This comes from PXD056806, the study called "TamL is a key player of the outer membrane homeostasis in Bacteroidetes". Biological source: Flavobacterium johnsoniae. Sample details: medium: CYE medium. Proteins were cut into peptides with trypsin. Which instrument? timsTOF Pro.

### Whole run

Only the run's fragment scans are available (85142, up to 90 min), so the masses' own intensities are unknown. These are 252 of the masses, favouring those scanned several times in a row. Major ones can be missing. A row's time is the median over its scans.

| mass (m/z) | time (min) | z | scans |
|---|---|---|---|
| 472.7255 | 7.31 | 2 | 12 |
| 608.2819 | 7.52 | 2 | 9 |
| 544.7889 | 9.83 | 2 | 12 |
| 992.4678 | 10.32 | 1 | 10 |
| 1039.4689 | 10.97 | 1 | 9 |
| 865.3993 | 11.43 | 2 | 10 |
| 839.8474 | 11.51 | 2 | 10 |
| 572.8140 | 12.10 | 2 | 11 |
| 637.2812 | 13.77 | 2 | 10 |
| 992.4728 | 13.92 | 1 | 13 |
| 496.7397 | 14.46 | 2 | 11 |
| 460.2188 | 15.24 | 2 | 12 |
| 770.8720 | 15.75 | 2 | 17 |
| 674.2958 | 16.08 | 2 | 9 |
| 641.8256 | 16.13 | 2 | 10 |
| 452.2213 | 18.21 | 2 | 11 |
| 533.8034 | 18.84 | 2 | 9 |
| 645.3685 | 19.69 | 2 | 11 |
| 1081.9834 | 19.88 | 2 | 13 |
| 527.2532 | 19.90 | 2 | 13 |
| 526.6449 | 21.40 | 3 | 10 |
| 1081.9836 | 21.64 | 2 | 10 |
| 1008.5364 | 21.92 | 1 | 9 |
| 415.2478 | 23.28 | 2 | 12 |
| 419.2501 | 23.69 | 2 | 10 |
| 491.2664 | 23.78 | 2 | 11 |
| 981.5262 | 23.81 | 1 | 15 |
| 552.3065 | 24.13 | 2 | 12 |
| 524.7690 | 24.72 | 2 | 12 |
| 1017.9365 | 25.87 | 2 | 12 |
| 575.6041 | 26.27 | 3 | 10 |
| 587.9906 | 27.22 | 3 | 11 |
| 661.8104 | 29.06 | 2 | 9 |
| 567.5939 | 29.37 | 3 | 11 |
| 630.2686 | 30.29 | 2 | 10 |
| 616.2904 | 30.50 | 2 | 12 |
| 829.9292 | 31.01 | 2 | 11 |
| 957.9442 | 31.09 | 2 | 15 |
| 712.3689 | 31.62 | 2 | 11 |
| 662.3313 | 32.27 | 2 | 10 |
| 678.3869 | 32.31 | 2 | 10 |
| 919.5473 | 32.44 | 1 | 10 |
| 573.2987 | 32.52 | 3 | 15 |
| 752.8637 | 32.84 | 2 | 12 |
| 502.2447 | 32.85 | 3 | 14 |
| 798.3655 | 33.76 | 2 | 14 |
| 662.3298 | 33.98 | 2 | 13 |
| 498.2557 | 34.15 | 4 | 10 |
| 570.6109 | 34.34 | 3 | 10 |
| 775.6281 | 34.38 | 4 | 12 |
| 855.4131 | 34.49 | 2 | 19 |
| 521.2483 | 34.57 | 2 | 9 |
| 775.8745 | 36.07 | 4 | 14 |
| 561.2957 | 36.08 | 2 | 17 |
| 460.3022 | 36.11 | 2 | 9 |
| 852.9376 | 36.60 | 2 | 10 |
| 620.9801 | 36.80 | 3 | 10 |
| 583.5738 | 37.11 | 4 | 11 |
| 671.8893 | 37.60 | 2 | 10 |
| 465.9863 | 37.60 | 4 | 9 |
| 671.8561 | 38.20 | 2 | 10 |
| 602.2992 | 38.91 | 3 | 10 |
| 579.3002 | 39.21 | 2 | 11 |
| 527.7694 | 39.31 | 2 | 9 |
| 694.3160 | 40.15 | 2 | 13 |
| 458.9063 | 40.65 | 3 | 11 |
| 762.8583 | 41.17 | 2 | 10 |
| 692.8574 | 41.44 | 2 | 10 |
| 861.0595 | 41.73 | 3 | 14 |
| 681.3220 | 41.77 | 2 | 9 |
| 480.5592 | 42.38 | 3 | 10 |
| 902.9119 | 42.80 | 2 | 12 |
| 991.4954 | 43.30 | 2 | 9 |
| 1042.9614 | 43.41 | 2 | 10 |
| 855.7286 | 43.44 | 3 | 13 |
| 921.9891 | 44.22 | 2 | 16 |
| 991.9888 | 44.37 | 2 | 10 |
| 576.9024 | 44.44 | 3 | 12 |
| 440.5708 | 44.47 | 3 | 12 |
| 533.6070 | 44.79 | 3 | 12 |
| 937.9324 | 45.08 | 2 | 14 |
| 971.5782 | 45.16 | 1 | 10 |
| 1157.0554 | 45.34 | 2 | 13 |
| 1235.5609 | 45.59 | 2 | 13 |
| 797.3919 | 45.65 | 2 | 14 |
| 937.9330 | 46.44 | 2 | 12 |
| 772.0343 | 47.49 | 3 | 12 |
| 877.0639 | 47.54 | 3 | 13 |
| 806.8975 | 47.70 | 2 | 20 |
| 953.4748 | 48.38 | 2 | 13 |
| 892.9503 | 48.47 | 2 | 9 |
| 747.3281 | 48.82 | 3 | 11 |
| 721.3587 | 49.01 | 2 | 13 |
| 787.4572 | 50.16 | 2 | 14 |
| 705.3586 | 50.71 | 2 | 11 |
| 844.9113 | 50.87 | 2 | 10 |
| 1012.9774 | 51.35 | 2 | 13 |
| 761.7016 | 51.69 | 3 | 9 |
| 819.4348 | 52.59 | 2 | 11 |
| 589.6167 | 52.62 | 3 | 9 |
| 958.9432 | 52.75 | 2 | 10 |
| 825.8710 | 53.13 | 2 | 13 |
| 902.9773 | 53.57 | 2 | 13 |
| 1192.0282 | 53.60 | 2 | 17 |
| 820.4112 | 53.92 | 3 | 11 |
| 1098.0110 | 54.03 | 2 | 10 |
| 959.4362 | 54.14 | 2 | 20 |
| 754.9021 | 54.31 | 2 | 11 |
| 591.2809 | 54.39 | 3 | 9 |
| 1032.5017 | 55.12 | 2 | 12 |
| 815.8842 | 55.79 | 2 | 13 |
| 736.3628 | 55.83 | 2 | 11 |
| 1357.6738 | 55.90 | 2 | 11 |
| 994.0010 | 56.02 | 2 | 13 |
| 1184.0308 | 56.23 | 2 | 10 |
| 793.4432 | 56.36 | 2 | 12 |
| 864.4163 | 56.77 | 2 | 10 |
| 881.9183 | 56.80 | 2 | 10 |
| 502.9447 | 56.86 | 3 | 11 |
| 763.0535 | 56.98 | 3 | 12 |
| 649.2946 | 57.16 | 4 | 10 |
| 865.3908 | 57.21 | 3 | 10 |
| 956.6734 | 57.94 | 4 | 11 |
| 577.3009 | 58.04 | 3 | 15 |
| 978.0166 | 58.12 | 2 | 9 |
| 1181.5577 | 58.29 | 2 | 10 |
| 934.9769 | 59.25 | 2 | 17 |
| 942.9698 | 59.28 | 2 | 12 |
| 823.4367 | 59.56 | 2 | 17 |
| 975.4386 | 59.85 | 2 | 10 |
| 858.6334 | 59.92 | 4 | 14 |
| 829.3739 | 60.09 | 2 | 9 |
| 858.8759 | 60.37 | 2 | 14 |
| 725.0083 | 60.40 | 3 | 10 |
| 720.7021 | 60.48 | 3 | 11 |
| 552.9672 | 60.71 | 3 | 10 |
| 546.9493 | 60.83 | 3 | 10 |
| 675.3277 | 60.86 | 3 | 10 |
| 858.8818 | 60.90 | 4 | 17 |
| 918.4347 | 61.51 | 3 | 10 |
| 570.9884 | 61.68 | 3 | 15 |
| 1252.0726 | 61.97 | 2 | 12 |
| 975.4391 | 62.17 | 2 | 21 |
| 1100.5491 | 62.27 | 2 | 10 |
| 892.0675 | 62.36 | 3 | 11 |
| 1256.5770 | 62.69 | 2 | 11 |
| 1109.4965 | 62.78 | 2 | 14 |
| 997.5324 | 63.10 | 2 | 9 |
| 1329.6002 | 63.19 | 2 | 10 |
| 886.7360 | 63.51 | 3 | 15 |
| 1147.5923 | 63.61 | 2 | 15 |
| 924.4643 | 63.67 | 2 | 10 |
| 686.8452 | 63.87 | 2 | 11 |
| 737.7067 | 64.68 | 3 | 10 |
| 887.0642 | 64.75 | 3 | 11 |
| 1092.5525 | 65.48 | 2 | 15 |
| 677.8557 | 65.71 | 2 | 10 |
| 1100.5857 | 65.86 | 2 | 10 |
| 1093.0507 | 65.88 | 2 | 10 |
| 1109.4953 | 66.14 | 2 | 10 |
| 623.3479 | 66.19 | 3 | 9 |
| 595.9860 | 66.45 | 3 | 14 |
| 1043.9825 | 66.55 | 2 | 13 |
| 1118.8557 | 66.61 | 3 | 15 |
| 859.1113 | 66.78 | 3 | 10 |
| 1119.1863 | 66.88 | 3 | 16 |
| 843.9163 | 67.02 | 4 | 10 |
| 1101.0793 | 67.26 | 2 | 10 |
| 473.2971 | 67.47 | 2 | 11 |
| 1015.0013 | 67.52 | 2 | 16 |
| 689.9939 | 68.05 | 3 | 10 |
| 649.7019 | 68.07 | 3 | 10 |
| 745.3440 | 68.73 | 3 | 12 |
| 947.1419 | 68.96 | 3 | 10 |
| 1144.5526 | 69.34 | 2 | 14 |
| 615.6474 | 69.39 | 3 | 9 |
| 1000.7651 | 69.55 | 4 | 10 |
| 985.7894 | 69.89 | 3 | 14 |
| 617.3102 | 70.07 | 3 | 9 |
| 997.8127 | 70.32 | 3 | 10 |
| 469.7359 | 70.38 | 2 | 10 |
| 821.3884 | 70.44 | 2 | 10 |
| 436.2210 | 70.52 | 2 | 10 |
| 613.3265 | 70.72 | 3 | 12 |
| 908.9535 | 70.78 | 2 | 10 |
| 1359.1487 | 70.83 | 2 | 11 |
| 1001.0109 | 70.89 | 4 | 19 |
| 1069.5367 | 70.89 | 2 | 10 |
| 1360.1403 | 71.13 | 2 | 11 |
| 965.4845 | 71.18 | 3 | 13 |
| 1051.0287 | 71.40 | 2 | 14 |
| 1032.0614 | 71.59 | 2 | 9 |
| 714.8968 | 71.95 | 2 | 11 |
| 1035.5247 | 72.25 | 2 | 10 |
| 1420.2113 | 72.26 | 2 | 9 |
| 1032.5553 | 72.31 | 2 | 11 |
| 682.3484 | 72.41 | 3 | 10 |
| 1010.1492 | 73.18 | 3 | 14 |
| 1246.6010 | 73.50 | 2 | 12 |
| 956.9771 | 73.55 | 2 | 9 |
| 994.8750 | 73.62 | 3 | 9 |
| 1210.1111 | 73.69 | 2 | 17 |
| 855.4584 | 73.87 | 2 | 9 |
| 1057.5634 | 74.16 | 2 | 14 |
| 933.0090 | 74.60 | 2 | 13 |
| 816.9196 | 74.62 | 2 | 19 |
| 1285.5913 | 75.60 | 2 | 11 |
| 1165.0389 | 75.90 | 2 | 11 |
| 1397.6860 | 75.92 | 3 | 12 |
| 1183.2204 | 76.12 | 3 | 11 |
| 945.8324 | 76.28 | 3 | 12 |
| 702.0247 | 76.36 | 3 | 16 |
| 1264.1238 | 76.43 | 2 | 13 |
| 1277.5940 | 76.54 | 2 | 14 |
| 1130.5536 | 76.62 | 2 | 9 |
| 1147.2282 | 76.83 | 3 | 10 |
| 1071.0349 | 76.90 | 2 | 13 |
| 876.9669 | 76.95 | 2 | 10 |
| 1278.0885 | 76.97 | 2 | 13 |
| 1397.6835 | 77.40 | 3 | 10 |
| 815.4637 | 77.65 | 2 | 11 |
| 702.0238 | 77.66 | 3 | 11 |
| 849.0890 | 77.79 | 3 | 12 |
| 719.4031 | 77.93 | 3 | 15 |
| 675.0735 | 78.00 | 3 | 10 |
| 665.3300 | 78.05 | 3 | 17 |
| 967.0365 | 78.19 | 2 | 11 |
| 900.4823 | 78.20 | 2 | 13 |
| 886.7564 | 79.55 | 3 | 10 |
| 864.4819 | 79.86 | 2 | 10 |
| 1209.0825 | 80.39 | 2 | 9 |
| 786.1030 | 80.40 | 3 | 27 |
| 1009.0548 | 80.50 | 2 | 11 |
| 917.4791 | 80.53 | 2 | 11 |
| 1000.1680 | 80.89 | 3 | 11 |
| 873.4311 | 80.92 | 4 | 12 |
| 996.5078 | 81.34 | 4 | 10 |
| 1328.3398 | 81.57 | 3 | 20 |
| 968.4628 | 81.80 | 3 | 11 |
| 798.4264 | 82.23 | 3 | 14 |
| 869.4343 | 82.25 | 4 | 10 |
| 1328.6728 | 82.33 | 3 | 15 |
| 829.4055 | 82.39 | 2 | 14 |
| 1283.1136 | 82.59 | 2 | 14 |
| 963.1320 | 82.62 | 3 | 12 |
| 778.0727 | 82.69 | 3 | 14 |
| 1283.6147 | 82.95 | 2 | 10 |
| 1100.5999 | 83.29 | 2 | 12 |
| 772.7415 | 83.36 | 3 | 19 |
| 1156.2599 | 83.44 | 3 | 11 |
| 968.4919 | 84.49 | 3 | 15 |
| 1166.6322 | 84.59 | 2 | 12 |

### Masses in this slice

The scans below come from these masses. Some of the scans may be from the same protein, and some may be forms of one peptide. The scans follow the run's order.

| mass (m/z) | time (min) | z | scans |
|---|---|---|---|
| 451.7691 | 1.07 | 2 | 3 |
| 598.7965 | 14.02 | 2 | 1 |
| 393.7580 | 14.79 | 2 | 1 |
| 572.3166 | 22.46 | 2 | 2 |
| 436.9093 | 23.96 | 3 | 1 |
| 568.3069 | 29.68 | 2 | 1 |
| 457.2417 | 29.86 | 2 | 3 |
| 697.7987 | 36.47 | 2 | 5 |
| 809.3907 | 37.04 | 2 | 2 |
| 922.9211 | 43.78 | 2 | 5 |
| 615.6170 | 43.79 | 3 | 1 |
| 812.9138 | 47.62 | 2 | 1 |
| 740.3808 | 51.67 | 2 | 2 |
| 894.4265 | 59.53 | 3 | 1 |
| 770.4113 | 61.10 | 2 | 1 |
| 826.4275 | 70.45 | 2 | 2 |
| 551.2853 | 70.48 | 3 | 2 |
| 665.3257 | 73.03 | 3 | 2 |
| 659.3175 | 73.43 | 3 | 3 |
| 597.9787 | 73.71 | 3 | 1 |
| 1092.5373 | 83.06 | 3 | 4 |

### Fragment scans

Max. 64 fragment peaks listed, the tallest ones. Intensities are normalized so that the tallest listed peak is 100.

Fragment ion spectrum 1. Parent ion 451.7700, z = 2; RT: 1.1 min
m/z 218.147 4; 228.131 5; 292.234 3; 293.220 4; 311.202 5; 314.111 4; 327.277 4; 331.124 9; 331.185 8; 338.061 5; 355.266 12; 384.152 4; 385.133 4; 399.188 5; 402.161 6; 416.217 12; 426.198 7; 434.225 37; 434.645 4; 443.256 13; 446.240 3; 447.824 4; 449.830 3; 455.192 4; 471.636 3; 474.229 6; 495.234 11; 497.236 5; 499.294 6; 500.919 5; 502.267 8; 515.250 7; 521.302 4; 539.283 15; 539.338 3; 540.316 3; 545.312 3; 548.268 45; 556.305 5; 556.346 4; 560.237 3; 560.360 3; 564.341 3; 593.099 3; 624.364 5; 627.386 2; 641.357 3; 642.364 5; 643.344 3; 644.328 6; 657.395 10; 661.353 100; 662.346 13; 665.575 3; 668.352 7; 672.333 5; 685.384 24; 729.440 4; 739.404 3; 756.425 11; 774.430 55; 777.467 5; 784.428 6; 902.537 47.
Peak labels: 218.15 y(2), 434.23 y(4), 548.27 y(5), 661.35 y(6), 331.19 y(6)++, 774.43 y(7), 355.27 b(3), 556.35 b(5), 685.38 b(6), 756.43 b(7), 416.22 y(4)-H2O, 643.34 y(6)-H2O, 644.33 y(6)-NH3, 668.35 b(6)-NH3, 739.40 b(7)-NH3, 327.28 a(3), 657.40 a(6), 443.26 precursor-NH3++, 902.54 precursor, 331.12 int. NSE, 402.16 int. NSEA
Hits:
1) KLINSEAK	99%
Source protein: 50S ribosomal protein L27 (SAMN05444388_10977, A0A1M6P2X7)

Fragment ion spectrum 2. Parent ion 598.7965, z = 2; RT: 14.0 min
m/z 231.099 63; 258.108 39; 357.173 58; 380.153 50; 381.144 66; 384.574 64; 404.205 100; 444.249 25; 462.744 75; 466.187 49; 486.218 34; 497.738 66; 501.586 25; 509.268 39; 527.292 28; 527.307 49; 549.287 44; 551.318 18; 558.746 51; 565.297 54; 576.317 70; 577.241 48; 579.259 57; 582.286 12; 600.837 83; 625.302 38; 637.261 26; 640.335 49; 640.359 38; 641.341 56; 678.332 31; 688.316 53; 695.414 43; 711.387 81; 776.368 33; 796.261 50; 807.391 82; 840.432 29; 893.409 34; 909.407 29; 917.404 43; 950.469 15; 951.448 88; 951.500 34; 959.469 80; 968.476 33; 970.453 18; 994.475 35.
Peak labels: 640.34 y(6), 711.39 y(7), 840.43 y(8), 968.48 y(9), 357.17 b(3), 486.22 b(4), 509.27 y(5)-NH3, 950.47 y(9)-H2O, 951.45 y(9)-NH3
Hits:
1) DIQEANPNAPK	90%
Source protein: NLP/P60 protein peptidase family C40 (Fjoh_1954, A5FIH4)

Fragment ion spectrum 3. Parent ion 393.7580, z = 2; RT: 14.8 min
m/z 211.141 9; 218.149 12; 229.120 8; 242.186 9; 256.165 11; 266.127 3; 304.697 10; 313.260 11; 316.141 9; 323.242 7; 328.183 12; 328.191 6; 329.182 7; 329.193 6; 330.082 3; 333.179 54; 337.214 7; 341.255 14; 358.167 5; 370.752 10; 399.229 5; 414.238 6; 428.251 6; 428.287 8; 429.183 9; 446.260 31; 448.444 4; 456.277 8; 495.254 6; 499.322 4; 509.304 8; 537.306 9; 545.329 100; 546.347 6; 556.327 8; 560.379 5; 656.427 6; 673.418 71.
Peak labels: 218.15 y(2), 333.18 y(3), 446.26 y(4), 545.33 y(5), 673.42 y(6), 337.21 y(6)++, 242.19 b(2), 341.26 b(3), 428.25 y(4)-H2O, 323.24 b(3)-H2O, 313.26 a(3), 229.12 int. ID, 456.28 int. KVID
Hits:
1) LKVIDAK	99%
Source protein: Hypothetical lipoprotein (Fjoh_1874, A5FIR7)

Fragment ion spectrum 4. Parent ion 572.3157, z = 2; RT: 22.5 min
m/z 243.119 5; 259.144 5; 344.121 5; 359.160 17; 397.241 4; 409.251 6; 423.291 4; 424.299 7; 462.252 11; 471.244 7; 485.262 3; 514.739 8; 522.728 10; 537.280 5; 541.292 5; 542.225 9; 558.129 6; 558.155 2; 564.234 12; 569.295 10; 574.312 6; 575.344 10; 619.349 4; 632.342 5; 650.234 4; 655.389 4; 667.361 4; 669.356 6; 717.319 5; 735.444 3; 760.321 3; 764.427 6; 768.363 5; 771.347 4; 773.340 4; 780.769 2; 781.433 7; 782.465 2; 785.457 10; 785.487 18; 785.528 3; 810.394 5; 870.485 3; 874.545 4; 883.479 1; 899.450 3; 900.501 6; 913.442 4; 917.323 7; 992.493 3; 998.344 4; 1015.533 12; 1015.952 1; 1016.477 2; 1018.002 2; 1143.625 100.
Peak labels: 462.25 y(4), 575.34 y(5), 785.49 y(7), 900.50 y(8), 1015.53 y(9), 359.16 b(3), 569.30 b(5), 781.43 b(7), 883.48 y(8)-NH3, 764.43 b(7)-NH3, 1143.63 precursor
Hits:
1) KDDPILVSEK	99%
Source protein: Spore maturation protein SpmA (SAMN05444388_10874, A0A1M5RAL9)

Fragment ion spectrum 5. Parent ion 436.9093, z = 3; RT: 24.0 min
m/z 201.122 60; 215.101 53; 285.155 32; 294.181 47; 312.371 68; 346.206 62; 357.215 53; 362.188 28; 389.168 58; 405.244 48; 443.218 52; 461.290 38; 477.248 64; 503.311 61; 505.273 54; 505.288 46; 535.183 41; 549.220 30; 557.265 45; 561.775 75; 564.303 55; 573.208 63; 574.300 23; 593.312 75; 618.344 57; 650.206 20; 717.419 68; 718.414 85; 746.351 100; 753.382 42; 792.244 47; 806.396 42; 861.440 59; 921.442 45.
Peak labels: 503.31 y(4), 618.34 y(5), 717.42 y(6), 505.27 b(4), 806.40 b(7), 921.44 b(8), 574.30 b(5)-H2O
Hits:
1) KYNVSVDDLKK	99%
Source protein: NLP/P60 protein peptidase family C40 (Fjoh_1954, A5FIH4)

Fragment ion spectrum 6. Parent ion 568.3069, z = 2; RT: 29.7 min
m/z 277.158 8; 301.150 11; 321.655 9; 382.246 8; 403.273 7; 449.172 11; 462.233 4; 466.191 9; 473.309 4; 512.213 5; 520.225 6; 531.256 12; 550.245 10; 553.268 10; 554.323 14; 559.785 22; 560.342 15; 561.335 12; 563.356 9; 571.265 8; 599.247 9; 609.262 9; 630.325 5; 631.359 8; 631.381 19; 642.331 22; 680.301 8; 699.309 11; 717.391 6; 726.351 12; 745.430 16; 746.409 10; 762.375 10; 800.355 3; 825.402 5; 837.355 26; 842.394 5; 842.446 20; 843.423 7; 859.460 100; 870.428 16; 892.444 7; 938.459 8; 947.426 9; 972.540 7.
Peak labels: 473.31 y(5), 560.34 y(6), 631.38 y(7), 745.43 y(8), 859.46 y(9), 972.54 y(10), 277.16 b(2), 842.45 y(9)-NH3, 559.79 precursor-NH3++, 301.15 int. ASAA
Hits:
1) YLNNASAALAK	99%
Source protein: Unsaturated rhamnogalacturonyl hydrolase (SAMN05444388_1075, A0A1M5QFC4)

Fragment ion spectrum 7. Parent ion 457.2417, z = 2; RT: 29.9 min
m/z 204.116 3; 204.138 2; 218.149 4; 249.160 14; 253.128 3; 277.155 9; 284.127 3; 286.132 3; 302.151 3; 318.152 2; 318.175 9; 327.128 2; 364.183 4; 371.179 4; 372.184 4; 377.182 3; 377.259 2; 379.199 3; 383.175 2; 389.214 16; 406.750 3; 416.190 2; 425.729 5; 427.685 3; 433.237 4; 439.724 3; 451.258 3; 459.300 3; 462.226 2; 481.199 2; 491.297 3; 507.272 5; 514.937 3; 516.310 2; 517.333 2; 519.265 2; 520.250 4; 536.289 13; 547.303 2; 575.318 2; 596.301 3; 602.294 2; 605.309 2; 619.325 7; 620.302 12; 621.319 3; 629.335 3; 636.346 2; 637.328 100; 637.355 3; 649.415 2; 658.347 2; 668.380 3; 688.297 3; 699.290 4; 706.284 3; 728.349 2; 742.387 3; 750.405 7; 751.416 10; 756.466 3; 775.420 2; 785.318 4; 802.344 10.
Peak labels: 204.14 y(2), 318.18 y(3), 389.21 y(4), 536.29 y(5), 637.33 y(6), 750.41 y(7), 277.16 b(2), 596.30 b(5), 372.18 y(4)-NH3, 519.27 y(5)-NH3, 619.33 y(6)-H2O, 620.30 y(6)-NH3, 249.16 a(2)
Hits:
1) YITFANGK	99%
Source protein: Hypothetical lipoprotein (Fjoh_1874, A5FIR7)

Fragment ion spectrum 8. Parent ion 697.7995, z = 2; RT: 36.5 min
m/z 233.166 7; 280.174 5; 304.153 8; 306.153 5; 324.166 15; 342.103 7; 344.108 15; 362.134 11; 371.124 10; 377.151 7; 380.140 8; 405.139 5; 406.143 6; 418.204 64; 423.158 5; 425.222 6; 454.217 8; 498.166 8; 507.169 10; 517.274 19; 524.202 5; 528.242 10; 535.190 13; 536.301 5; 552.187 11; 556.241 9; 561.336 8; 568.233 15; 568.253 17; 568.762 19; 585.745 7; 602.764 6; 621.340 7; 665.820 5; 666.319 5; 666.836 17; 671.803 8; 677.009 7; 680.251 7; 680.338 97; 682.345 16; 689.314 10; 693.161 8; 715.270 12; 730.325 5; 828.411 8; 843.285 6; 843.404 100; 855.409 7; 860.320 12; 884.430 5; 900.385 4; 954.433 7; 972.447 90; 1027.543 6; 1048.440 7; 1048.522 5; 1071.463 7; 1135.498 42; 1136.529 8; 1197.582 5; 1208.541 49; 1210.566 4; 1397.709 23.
Peak labels: 418.20 y(3), 517.27 y(4), 680.34 y(5), 843.40 y(6), 972.45 y(7), 1135.50 y(8), 568.25 y(8)++, 423.16 b(4), 552.19 b(5), 715.27 b(6), 954.43 y(7)-H2O, 602.76 y(9)-H2O++, 405.14 b(4)-H2O, 860.32 b(7)-H2O, 524.20 a(5)
Hits:
1) DGSYEYYVNER	99%
Source protein: Unsaturated rhamnogalacturonyl hydrolase (SAMN05444388_1075, A0A1M5QFC4)

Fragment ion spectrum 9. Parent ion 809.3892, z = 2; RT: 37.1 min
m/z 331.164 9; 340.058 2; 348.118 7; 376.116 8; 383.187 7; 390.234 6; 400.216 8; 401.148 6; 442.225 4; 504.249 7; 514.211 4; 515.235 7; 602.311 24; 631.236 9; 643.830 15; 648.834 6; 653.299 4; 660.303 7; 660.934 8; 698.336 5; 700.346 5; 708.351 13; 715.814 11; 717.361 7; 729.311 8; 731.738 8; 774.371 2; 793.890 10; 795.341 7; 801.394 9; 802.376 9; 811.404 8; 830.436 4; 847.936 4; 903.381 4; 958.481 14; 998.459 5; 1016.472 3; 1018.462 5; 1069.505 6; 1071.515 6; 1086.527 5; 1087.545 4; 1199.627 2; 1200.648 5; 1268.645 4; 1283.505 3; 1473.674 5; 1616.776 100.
Peak labels: 390.23 y(3), 602.31 y(5), 958.48 y(8), 1086.53 y(9), 1199.63 y(10), 643.83 y(11)++, 708.35 y(12)++, 660.30 b(6), 1016.47 b(9), 698.34 y(6)-H2O, 1069.51 y(9)-NH3, 1268.65 y(11)-H2O, 401.15 b(4)-H2O, 998.46 b(9)-H2O, 348.12 int. MES
Hits:
1) AMESLQEINPDKDK	99%
Source protein: Spore maturation protein SpmA (SAMN05444388_10874, A0A1M5RAL9)

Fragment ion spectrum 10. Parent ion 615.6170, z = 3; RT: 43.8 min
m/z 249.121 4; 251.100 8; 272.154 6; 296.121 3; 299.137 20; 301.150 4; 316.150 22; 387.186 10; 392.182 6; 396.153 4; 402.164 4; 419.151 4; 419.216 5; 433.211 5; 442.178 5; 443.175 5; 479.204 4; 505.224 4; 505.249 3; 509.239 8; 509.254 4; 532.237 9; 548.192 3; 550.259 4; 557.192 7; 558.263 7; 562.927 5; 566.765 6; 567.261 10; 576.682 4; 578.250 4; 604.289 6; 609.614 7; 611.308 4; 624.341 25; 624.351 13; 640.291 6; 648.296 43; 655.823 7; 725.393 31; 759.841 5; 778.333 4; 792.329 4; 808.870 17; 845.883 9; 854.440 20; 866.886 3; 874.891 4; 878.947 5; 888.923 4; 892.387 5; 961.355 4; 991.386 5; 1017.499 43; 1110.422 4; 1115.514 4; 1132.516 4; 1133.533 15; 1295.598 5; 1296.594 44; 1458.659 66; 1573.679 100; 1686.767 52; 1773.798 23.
Peak labels: 624.35 y(5), 725.39 y(6), 854.44 y(7), 1017.50 y(8), 509.25 y(8)++, 1132.52 y(9), 566.77 y(9)++, 1295.60 y(10), 648.30 y(10)++, 1458.66 y(11), 1573.68 y(12), 1686.77 y(13), 562.93 y(13)+++, 1773.80 y(14), 387.19 b(4), 550.26 b(5), 991.39 b(8), 419.22 y(7)-NH3++, 1115.51 y(9)-NH3, 558.26 y(9)-NH3++, 778.33 y(12)-H2O++, 532.24 b(5)-H2O, 609.61 precursor-H2O+++, 316.15 int. SLD, 392.18 int. LDY
Hits:
1) ASLDYYDYETGTYKR	99%
Source protein: Hypothetical lipoprotein (Fjoh_1874, A5FIR7)

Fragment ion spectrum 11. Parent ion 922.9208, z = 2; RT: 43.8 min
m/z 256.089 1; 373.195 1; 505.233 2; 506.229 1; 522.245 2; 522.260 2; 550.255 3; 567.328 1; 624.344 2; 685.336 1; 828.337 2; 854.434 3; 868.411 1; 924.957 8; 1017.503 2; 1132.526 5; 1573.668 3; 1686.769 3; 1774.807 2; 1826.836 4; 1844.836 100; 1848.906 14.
The same neutral mass as scan 10, at another charge and at about the same time. The peaks in common include that scan's b(5), y(5), y(7), y(8), y(9), y(12) and y(13).
Peak labels: 567.33 y(4), 624.34 y(5), 854.43 y(7), 1017.50 y(8), 1132.53 y(9), 1573.67 y(12), 1686.77 y(13), 550.26 b(5), 828.34 b(7), 1844.84 precursor
Hits:
1) ASLDYYDYETGTYKR	90%
Source protein: Hypothetical lipoprotein (Fjoh_1874, A5FIR7)

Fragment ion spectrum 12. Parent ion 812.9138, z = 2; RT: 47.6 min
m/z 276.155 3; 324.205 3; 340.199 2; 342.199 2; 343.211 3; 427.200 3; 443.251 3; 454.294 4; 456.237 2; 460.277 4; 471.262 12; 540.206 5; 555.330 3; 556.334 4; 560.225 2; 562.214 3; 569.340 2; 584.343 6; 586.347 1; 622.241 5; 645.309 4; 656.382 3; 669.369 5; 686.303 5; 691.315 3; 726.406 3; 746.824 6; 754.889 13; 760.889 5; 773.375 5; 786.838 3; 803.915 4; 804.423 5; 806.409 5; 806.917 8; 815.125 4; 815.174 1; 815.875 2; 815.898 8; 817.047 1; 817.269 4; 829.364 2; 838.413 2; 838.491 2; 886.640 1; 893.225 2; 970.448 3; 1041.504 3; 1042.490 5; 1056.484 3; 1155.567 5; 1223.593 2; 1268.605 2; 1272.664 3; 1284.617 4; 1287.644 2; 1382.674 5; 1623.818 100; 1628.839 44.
Peak labels: 340.20 y(3), 669.37 y(6), 970.45 y(9), 1041.50 y(10), 1382.67 y(13), 471.26 b(4), 584.34 b(5), 726.41 b(7), 324.21 b(3)-H2O, 1268.61 b(12)-NH3, 803.92 precursor-H2O++, 804.42 precursor-H2O++ M+1
Hits:
1) NKVEIAADDDTILAH	90%
Source protein: MFS transporter, DHA1 family, bicyclomycin/chloramphenicol resistance protein (SAMN05444388_110133, A0A1M5SUJ7)

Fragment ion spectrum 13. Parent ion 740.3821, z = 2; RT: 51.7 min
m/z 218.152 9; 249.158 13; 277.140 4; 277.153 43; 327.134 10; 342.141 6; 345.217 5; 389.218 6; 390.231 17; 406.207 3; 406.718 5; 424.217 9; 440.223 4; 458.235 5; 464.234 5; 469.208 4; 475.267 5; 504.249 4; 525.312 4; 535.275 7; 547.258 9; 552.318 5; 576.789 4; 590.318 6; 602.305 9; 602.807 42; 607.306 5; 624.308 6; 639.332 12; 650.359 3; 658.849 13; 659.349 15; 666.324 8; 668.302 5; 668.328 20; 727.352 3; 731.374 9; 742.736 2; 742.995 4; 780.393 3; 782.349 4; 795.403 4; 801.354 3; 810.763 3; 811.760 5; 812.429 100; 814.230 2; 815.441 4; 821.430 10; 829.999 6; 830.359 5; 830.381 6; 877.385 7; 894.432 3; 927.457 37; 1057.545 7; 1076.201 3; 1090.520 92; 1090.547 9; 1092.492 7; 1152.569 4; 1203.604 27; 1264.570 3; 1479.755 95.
Peak labels: 424.22 y(3), 552.32 y(4), 812.43 y(6), 406.72 y(6)++, 927.46 y(7), 464.23 y(7)++, 1090.52 y(8), 1203.60 y(9), 602.31 y(9)++, 658.85 y(10)++, 277.15 b(2), 668.33 b(5), 406.21 y(3)-H2O, 795.40 y(6)-NH3, 1152.57 b(9)-H2O, 576.79 b(9)-H2O++, 249.16 a(2), 731.37 precursor-H2O++, 1479.76 precursor, 389.22 int. PYK, 504.25 int. DPYK, 666.32 int. PYKNY, 659.35 y(10)++ M+1
Hits:
1) YLIYDPYKNYK	99%
Source protein: Putative MetA-pathway of phenol degradation (SAMN05444388_105168, A0A1M5NYD2)

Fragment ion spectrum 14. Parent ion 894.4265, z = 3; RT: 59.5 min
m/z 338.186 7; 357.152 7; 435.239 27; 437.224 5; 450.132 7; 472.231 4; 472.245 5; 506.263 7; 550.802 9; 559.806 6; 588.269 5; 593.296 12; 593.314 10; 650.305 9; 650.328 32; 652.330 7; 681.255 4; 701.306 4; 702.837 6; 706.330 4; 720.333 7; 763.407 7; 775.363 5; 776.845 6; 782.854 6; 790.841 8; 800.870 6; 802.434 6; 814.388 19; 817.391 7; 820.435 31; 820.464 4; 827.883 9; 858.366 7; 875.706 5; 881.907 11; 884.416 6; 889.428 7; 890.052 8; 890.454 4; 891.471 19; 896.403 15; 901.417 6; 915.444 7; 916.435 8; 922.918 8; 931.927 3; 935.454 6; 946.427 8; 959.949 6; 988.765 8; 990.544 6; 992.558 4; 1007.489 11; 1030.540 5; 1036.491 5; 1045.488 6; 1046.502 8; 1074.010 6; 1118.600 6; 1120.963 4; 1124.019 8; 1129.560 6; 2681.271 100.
Peak labels: 338.19 y(2), 435.24 y(3), 593.30 y(5), 650.33 y(6), 763.41 y(7), 820.44 y(8), 891.47 y(9), 990.54 y(10), 1118.60 y(11), 559.81 y(11)++, 776.85 y(14)++, 472.25 b(4), 701.31 b(7), 814.39 b(8), 915.44 b(9), 1129.56 b(11), 959.95 b(18)++, 1124.02 b(22)++, 802.43 y(8)-H2O, 437.22 y(9)-H2O++, 550.80 y(11)-H2O++, 922.92 b(17)-NH3++, 1007.49 b(19)-H2O++, 1036.49 b(20)-NH3++, 2681.27 precursor
Hits:
1) KVDEDGGITLTNC(+57.02)C(+57.02)QVAGLGGTPYR	99%
Source protein: Unsaturated rhamnogalacturonyl hydrolase (SAMN05444388_1075, A0A1M5QFC4)

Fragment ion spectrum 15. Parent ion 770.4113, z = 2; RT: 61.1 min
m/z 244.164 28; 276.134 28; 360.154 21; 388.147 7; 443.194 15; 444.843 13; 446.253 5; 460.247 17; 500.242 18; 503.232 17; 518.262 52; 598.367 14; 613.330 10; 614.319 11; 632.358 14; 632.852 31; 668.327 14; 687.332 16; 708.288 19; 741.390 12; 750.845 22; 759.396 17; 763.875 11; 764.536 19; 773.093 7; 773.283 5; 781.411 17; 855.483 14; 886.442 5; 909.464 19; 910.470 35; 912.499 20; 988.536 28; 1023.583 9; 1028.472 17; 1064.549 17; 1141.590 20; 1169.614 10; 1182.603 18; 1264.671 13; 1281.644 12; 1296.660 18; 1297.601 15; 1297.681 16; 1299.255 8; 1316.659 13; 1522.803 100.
Peak labels: 244.16 y(2), 460.25 y(4), 668.33 y(6), 781.41 y(7), 909.46 y(8), 1264.67 y(11), 632.85 y(11)++, 276.13 b(2), 518.26 b(4), 759.40 b(6), 1296.66 b(11), 388.15 b(3)-NH3, 500.24 b(4)-H2O, 613.33 b(5)-H2O, 614.32 b(5)-NH3, 741.39 b(6)-H2O
Hits:
1) QFELIQLHATDPK	99%
Source protein: Unsaturated rhamnogalacturonyl hydrolase (SAMN05444388_1075, A0A1M5QFC4)

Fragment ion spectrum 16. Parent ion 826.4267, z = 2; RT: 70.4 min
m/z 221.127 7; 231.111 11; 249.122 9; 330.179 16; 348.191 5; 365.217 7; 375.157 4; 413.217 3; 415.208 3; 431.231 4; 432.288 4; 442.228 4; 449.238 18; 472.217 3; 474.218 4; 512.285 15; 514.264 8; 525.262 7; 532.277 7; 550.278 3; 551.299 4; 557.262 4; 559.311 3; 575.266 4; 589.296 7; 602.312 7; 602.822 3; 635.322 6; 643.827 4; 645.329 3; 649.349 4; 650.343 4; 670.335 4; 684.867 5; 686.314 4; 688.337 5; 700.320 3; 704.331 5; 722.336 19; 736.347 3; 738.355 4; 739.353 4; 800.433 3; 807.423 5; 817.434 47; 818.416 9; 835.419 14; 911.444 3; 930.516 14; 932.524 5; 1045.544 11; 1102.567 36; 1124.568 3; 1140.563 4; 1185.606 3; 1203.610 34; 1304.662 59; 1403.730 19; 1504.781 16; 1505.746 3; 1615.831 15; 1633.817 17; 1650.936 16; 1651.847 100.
Peak labels: 365.22 y(3), 512.29 y(4), 649.35 y(5), 817.43 y(7), 930.52 y(8), 1045.54 y(9), 1102.57 y(10), 1203.61 y(11), 602.31 y(11)++, 1304.66 y(12), 1403.73 y(13), 1504.78 y(14), 249.12 b(2), 348.19 b(3), 449.24 b(4), 550.28 b(5), 722.34 b(7), 835.42 b(8), 1140.56 b(11), 1505.75 b(14), 514.26 y(9)-H2O++, 1185.61 y(11)-H2O, 643.83 y(12)-H2O++, 231.11 b(2)-H2O, 330.18 b(3)-H2O, 431.23 b(4)-H2O, 532.28 b(5)-H2O, 589.30 b(6)-H2O, 704.33 b(7)-H2O, 635.32 b(12)-H2O++, 221.13 a(2), 807.42 a(8), 1651.85 precursor
Hits:
1) FTVTTGDIPAHFAFK	99%
Source protein: Hypothetical lipoprotein (Fjoh_1874, A5FIR7)

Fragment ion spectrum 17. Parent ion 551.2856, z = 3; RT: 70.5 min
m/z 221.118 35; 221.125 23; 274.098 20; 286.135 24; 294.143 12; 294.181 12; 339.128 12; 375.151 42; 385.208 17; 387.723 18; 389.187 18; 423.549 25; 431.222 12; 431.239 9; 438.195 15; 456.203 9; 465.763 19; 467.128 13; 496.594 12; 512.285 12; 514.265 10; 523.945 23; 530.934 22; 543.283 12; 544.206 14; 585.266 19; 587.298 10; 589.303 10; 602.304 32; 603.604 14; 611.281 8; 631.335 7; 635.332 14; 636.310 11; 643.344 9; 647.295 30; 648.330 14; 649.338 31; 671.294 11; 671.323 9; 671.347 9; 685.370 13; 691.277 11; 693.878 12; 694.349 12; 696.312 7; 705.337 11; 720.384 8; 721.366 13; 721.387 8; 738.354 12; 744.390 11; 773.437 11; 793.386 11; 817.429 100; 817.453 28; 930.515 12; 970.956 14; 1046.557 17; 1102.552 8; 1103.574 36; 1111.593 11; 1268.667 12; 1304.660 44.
Same neutral mass as scan 16, in a different charge state and at about the same time. Recurring here: that scan's y(4), y(5), y(7), y(8), y(10), y(11)++ and y(12).
Peak labels: 294.18 y(2), 512.29 y(4), 649.34 y(5), 720.38 y(6), 817.43 y(7), 930.52 y(8), 465.76 y(8)++, 1102.55 y(10), 602.30 y(11)++, 1304.66 y(12), 514.27 y(9)-H2O++, 543.28 y(10)-NH3++, 744.39 y(14)-NH3++, 431.22 b(4)-H2O, 589.30 b(6)-H2O, 221.13 a(2), 375.15 int. TTGD, 671.32 int. PAHFAF
Hits:
1) FTVTTGDIPAHFAFK	99%
Source protein: Hypothetical lipoprotein (Fjoh_1874, A5FIR7)

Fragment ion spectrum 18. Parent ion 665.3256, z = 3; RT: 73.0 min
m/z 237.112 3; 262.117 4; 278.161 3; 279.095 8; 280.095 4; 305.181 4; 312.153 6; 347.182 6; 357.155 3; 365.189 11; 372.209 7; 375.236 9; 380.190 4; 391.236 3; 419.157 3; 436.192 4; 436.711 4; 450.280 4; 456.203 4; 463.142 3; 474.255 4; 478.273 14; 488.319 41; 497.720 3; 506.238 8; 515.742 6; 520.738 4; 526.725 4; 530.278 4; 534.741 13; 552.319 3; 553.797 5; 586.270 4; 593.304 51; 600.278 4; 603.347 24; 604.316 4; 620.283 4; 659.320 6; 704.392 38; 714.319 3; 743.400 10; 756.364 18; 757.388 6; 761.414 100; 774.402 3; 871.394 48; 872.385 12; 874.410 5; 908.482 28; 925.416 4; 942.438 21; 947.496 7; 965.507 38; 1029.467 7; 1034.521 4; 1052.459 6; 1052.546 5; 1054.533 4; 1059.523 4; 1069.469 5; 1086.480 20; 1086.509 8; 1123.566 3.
Peak labels: 375.24 y(3), 488.32 y(4), 603.35 y(5), 704.39 y(6), 761.41 y(7), 908.48 y(8), 965.51 y(9), 1052.55 y(10), 1123.57 y(11), 365.19 b(3), 478.27 b(4), 593.30 b(5), 756.36 b(6), 871.39 b(7), 942.44 b(8), 1029.47 b(9), 1086.48 b(10), 743.40 y(7)-H2O, 372.21 y(7)-H2O++, 947.50 y(9)-H2O, 474.26 y(9)-H2O++, 1034.52 y(10)-H2O, 347.18 b(3)-H2O, 925.42 b(8)-NH3, 506.24 b(9)-H2O++, 1069.47 b(10)-NH3, 534.74 b(10)-H2O++, 450.28 a(4), 659.32 precursor-H2O+++, 262.12 int. GFG, 279.10 int. DY
Hits:
1) HNLLDYDASGFGTDLSIR	99%
Source protein: Putative MetA-pathway of phenol degradation (SAMN05444388_105168, A0A1M5NYD2)

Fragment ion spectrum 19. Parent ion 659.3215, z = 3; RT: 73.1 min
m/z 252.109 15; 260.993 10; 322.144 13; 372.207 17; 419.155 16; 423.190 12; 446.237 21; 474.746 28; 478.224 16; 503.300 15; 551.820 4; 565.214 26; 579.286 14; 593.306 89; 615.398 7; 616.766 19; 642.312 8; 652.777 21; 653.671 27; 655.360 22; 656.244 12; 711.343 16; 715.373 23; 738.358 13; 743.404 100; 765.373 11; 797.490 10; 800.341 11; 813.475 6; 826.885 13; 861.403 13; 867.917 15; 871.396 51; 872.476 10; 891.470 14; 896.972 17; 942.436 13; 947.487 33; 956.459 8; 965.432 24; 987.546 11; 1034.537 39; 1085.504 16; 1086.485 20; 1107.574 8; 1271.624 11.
Peak labels: 743.40 y(7), 372.21 y(7)++, 947.49 y(9), 1034.54 y(10), 252.11 b(2), 593.31 b(5), 871.40 b(7), 942.44 b(8), 1086.49 b(10), 872.48 y(8)-H2O, 738.36 b(6)-H2O
Hits:
1) HNLLDYDASGFGT(-18.01)DLSIR	15%
2) HNLLDYDASGFGTDLS(-18.01)IR	10%
3) HNLLDYDASGFGTD(-18.01)LSIR	10%
These differ only in where the modification sits.
Source protein: Putative MetA-pathway of phenol degradation (SAMN05444388_105168, A0A1M5NYD2), if the peptide is right

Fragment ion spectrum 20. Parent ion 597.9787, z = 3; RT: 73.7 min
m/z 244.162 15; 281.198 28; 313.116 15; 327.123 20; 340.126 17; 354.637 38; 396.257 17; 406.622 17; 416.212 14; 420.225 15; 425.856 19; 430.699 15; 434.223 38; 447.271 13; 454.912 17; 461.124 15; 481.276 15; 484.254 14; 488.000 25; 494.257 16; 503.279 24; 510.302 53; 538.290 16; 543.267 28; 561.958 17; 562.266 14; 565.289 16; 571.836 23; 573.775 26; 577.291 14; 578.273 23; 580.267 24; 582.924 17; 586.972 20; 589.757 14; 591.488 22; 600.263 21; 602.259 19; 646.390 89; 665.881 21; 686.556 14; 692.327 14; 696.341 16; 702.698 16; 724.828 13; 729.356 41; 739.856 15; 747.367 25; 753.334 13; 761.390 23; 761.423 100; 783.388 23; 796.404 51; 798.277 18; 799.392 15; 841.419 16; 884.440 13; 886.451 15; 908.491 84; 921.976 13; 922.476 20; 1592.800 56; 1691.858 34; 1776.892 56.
Peak labels: 646.39 y(5), 761.42 y(6), 908.49 y(7), 747.37 y(14)++, 396.26 b(4), 510.30 b(6), 783.39 b(9), 884.44 b(10), 573.78 b(12)++, 281.20 b(3)-H2O
Hits:
1) GKLPGGN(+0.98)GTTFDWSILK	80%
Source protein: N-(5'-phosphoribosyl)anthranilate isomerase (trpF, A5FA72), if the peptide is right

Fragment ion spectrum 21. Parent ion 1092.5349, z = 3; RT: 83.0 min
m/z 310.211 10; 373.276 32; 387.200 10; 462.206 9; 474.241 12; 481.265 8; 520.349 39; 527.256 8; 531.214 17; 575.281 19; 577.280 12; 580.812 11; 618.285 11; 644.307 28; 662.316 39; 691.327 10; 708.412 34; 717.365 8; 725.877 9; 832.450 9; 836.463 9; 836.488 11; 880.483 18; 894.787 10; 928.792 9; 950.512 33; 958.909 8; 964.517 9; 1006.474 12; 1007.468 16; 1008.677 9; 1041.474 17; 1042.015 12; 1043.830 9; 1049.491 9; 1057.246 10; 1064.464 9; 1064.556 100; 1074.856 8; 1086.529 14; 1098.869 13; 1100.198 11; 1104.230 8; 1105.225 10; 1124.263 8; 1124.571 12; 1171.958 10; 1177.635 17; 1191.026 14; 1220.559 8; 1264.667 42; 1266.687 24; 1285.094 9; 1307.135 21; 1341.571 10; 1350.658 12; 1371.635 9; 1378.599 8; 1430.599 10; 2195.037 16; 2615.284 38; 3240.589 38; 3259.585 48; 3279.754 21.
Peak labels: no ion series assigned
Hits: no confident match
Several fragments fit a peptide of similar m/z: GTMALTSPSC(+57.02)TSFSSPIVWSINNQGMFILK, charge 3, m/z 1092.20; its peaks: 474.24 b(5), 520.35 y(4), 662.32 b(7), 708.41 y(6), 950.51 y(8), 1064.56 y(9), 1177.64 y(10), 1264.67 y(11)

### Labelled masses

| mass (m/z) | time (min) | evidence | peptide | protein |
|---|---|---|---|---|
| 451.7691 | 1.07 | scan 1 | KLINSEAK | 50S ribosomal protein L27 (A0A1M6P2X7) |
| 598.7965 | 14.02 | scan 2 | DIQEANPNAPK | NLP/P60 protein peptidase family C40 (A5FIH4) |
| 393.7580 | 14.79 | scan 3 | LKVIDAK | Hypothetical lipoprotein (A5FIR7) |
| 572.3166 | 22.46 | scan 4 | KDDPILVSEK | Spore maturation protein SpmA (A0A1M5RAL9) |
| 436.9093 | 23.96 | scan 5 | KYNVSVDDLKK | NLP/P60 protein peptidase family C40 (A5FIH4) |
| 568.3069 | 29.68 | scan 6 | YLNNASAALAK | Unsaturated rhamnogalacturonyl hydrolase (A0A1M5QFC4) |
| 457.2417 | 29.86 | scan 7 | YITFANGK | Hypothetical lipoprotein (A5FIR7) |
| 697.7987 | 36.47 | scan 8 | DGSYEYYVNER | Unsaturated rhamnogalacturonyl hydrolase (A0A1M5QFC4) |
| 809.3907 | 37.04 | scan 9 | AMESLQEINPDKDK | Spore maturation protein SpmA (A0A1M5RAL9) |
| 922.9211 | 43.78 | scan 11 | ASLDYYDYETGTYKR | Hypothetical lipoprotein (A5FIR7) |
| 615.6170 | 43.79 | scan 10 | ASLDYYDYETGTYKR | Hypothetical lipoprotein (A5FIR7) |
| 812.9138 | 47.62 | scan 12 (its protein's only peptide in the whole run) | NKVEIAADDDTILAH | MFS transporter, DHA1 family, bicyclomycin/chloramphenicol resistance protein (A0A1M5SUJ7) (rests on one peptide) |
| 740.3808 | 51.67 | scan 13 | YLIYDPYKNYK | Putative MetA-pathway of phenol degradation (A0A1M5NYD2) |
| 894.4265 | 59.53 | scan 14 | KVDEDGGITLTNC(+57.02)C(+57.02)QVAGLGGTPYR | Unsaturated rhamnogalacturonyl hydrolase (A0A1M5QFC4) |
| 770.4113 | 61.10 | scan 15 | QFELIQLHATDPK | Unsaturated rhamnogalacturonyl hydrolase (A0A1M5QFC4) |
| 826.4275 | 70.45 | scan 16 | FTVTTGDIPAHFAFK | Hypothetical lipoprotein (A5FIR7) |
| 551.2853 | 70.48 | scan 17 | FTVTTGDIPAHFAFK | Hypothetical lipoprotein (A5FIR7) |
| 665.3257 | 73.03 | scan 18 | HNLLDYDASGFGTDLSIR | Putative MetA-pathway of phenol degradation (A0A1M5NYD2) |
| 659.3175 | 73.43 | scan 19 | HNLLDYDASGFGT(-18.01)DLSIR (only a guess) | Putative MetA-pathway of phenol degradation (A0A1M5NYD2), if the peptide is right |
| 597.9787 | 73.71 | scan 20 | GKLPGGN(+0.98)GTTFDWSILK (uncertain) | trpF, if the peptide is right |
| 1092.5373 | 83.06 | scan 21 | unassigned | - |

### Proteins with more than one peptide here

- Scans 2 and 5: 2 peptides of NLP/P60 protein peptidase family C40 (Fjoh_1954, A5FIH4). These scans cover residues 46-56 and 108-118 of its 384 residues.
- Scans 3, 7, 10, 11, 16 and 17: 4 peptides of Hypothetical lipoprotein (Fjoh_1874, A5FIR7). These scans cover residues 59-73, 122-128, 132-139 and 363-377 of its 385 residues.
- Scans 4 and 9: 2 peptides of Spore maturation protein SpmA (SAMN05444388_10874, A0A1M5RAL9). These scans cover residues 38-47 and 185-198 of its 479 residues.
- Scans 6, 8, 14 and 15: 4 peptides of Unsaturated rhamnogalacturonyl hydrolase (SAMN05444388_1075, A0A1M5QFC4). These scans cover residues 204-216, 275-285 and 350-385 of its 406 residues.
- Scans 13 and 18: 2 peptides of Putative MetA-pathway of phenol degradation (SAMN05444388_105168, A0A1M5NYD2). These scans cover residues 70-87 and 129-139 of its 333 residues. Scan 19 may belong here too.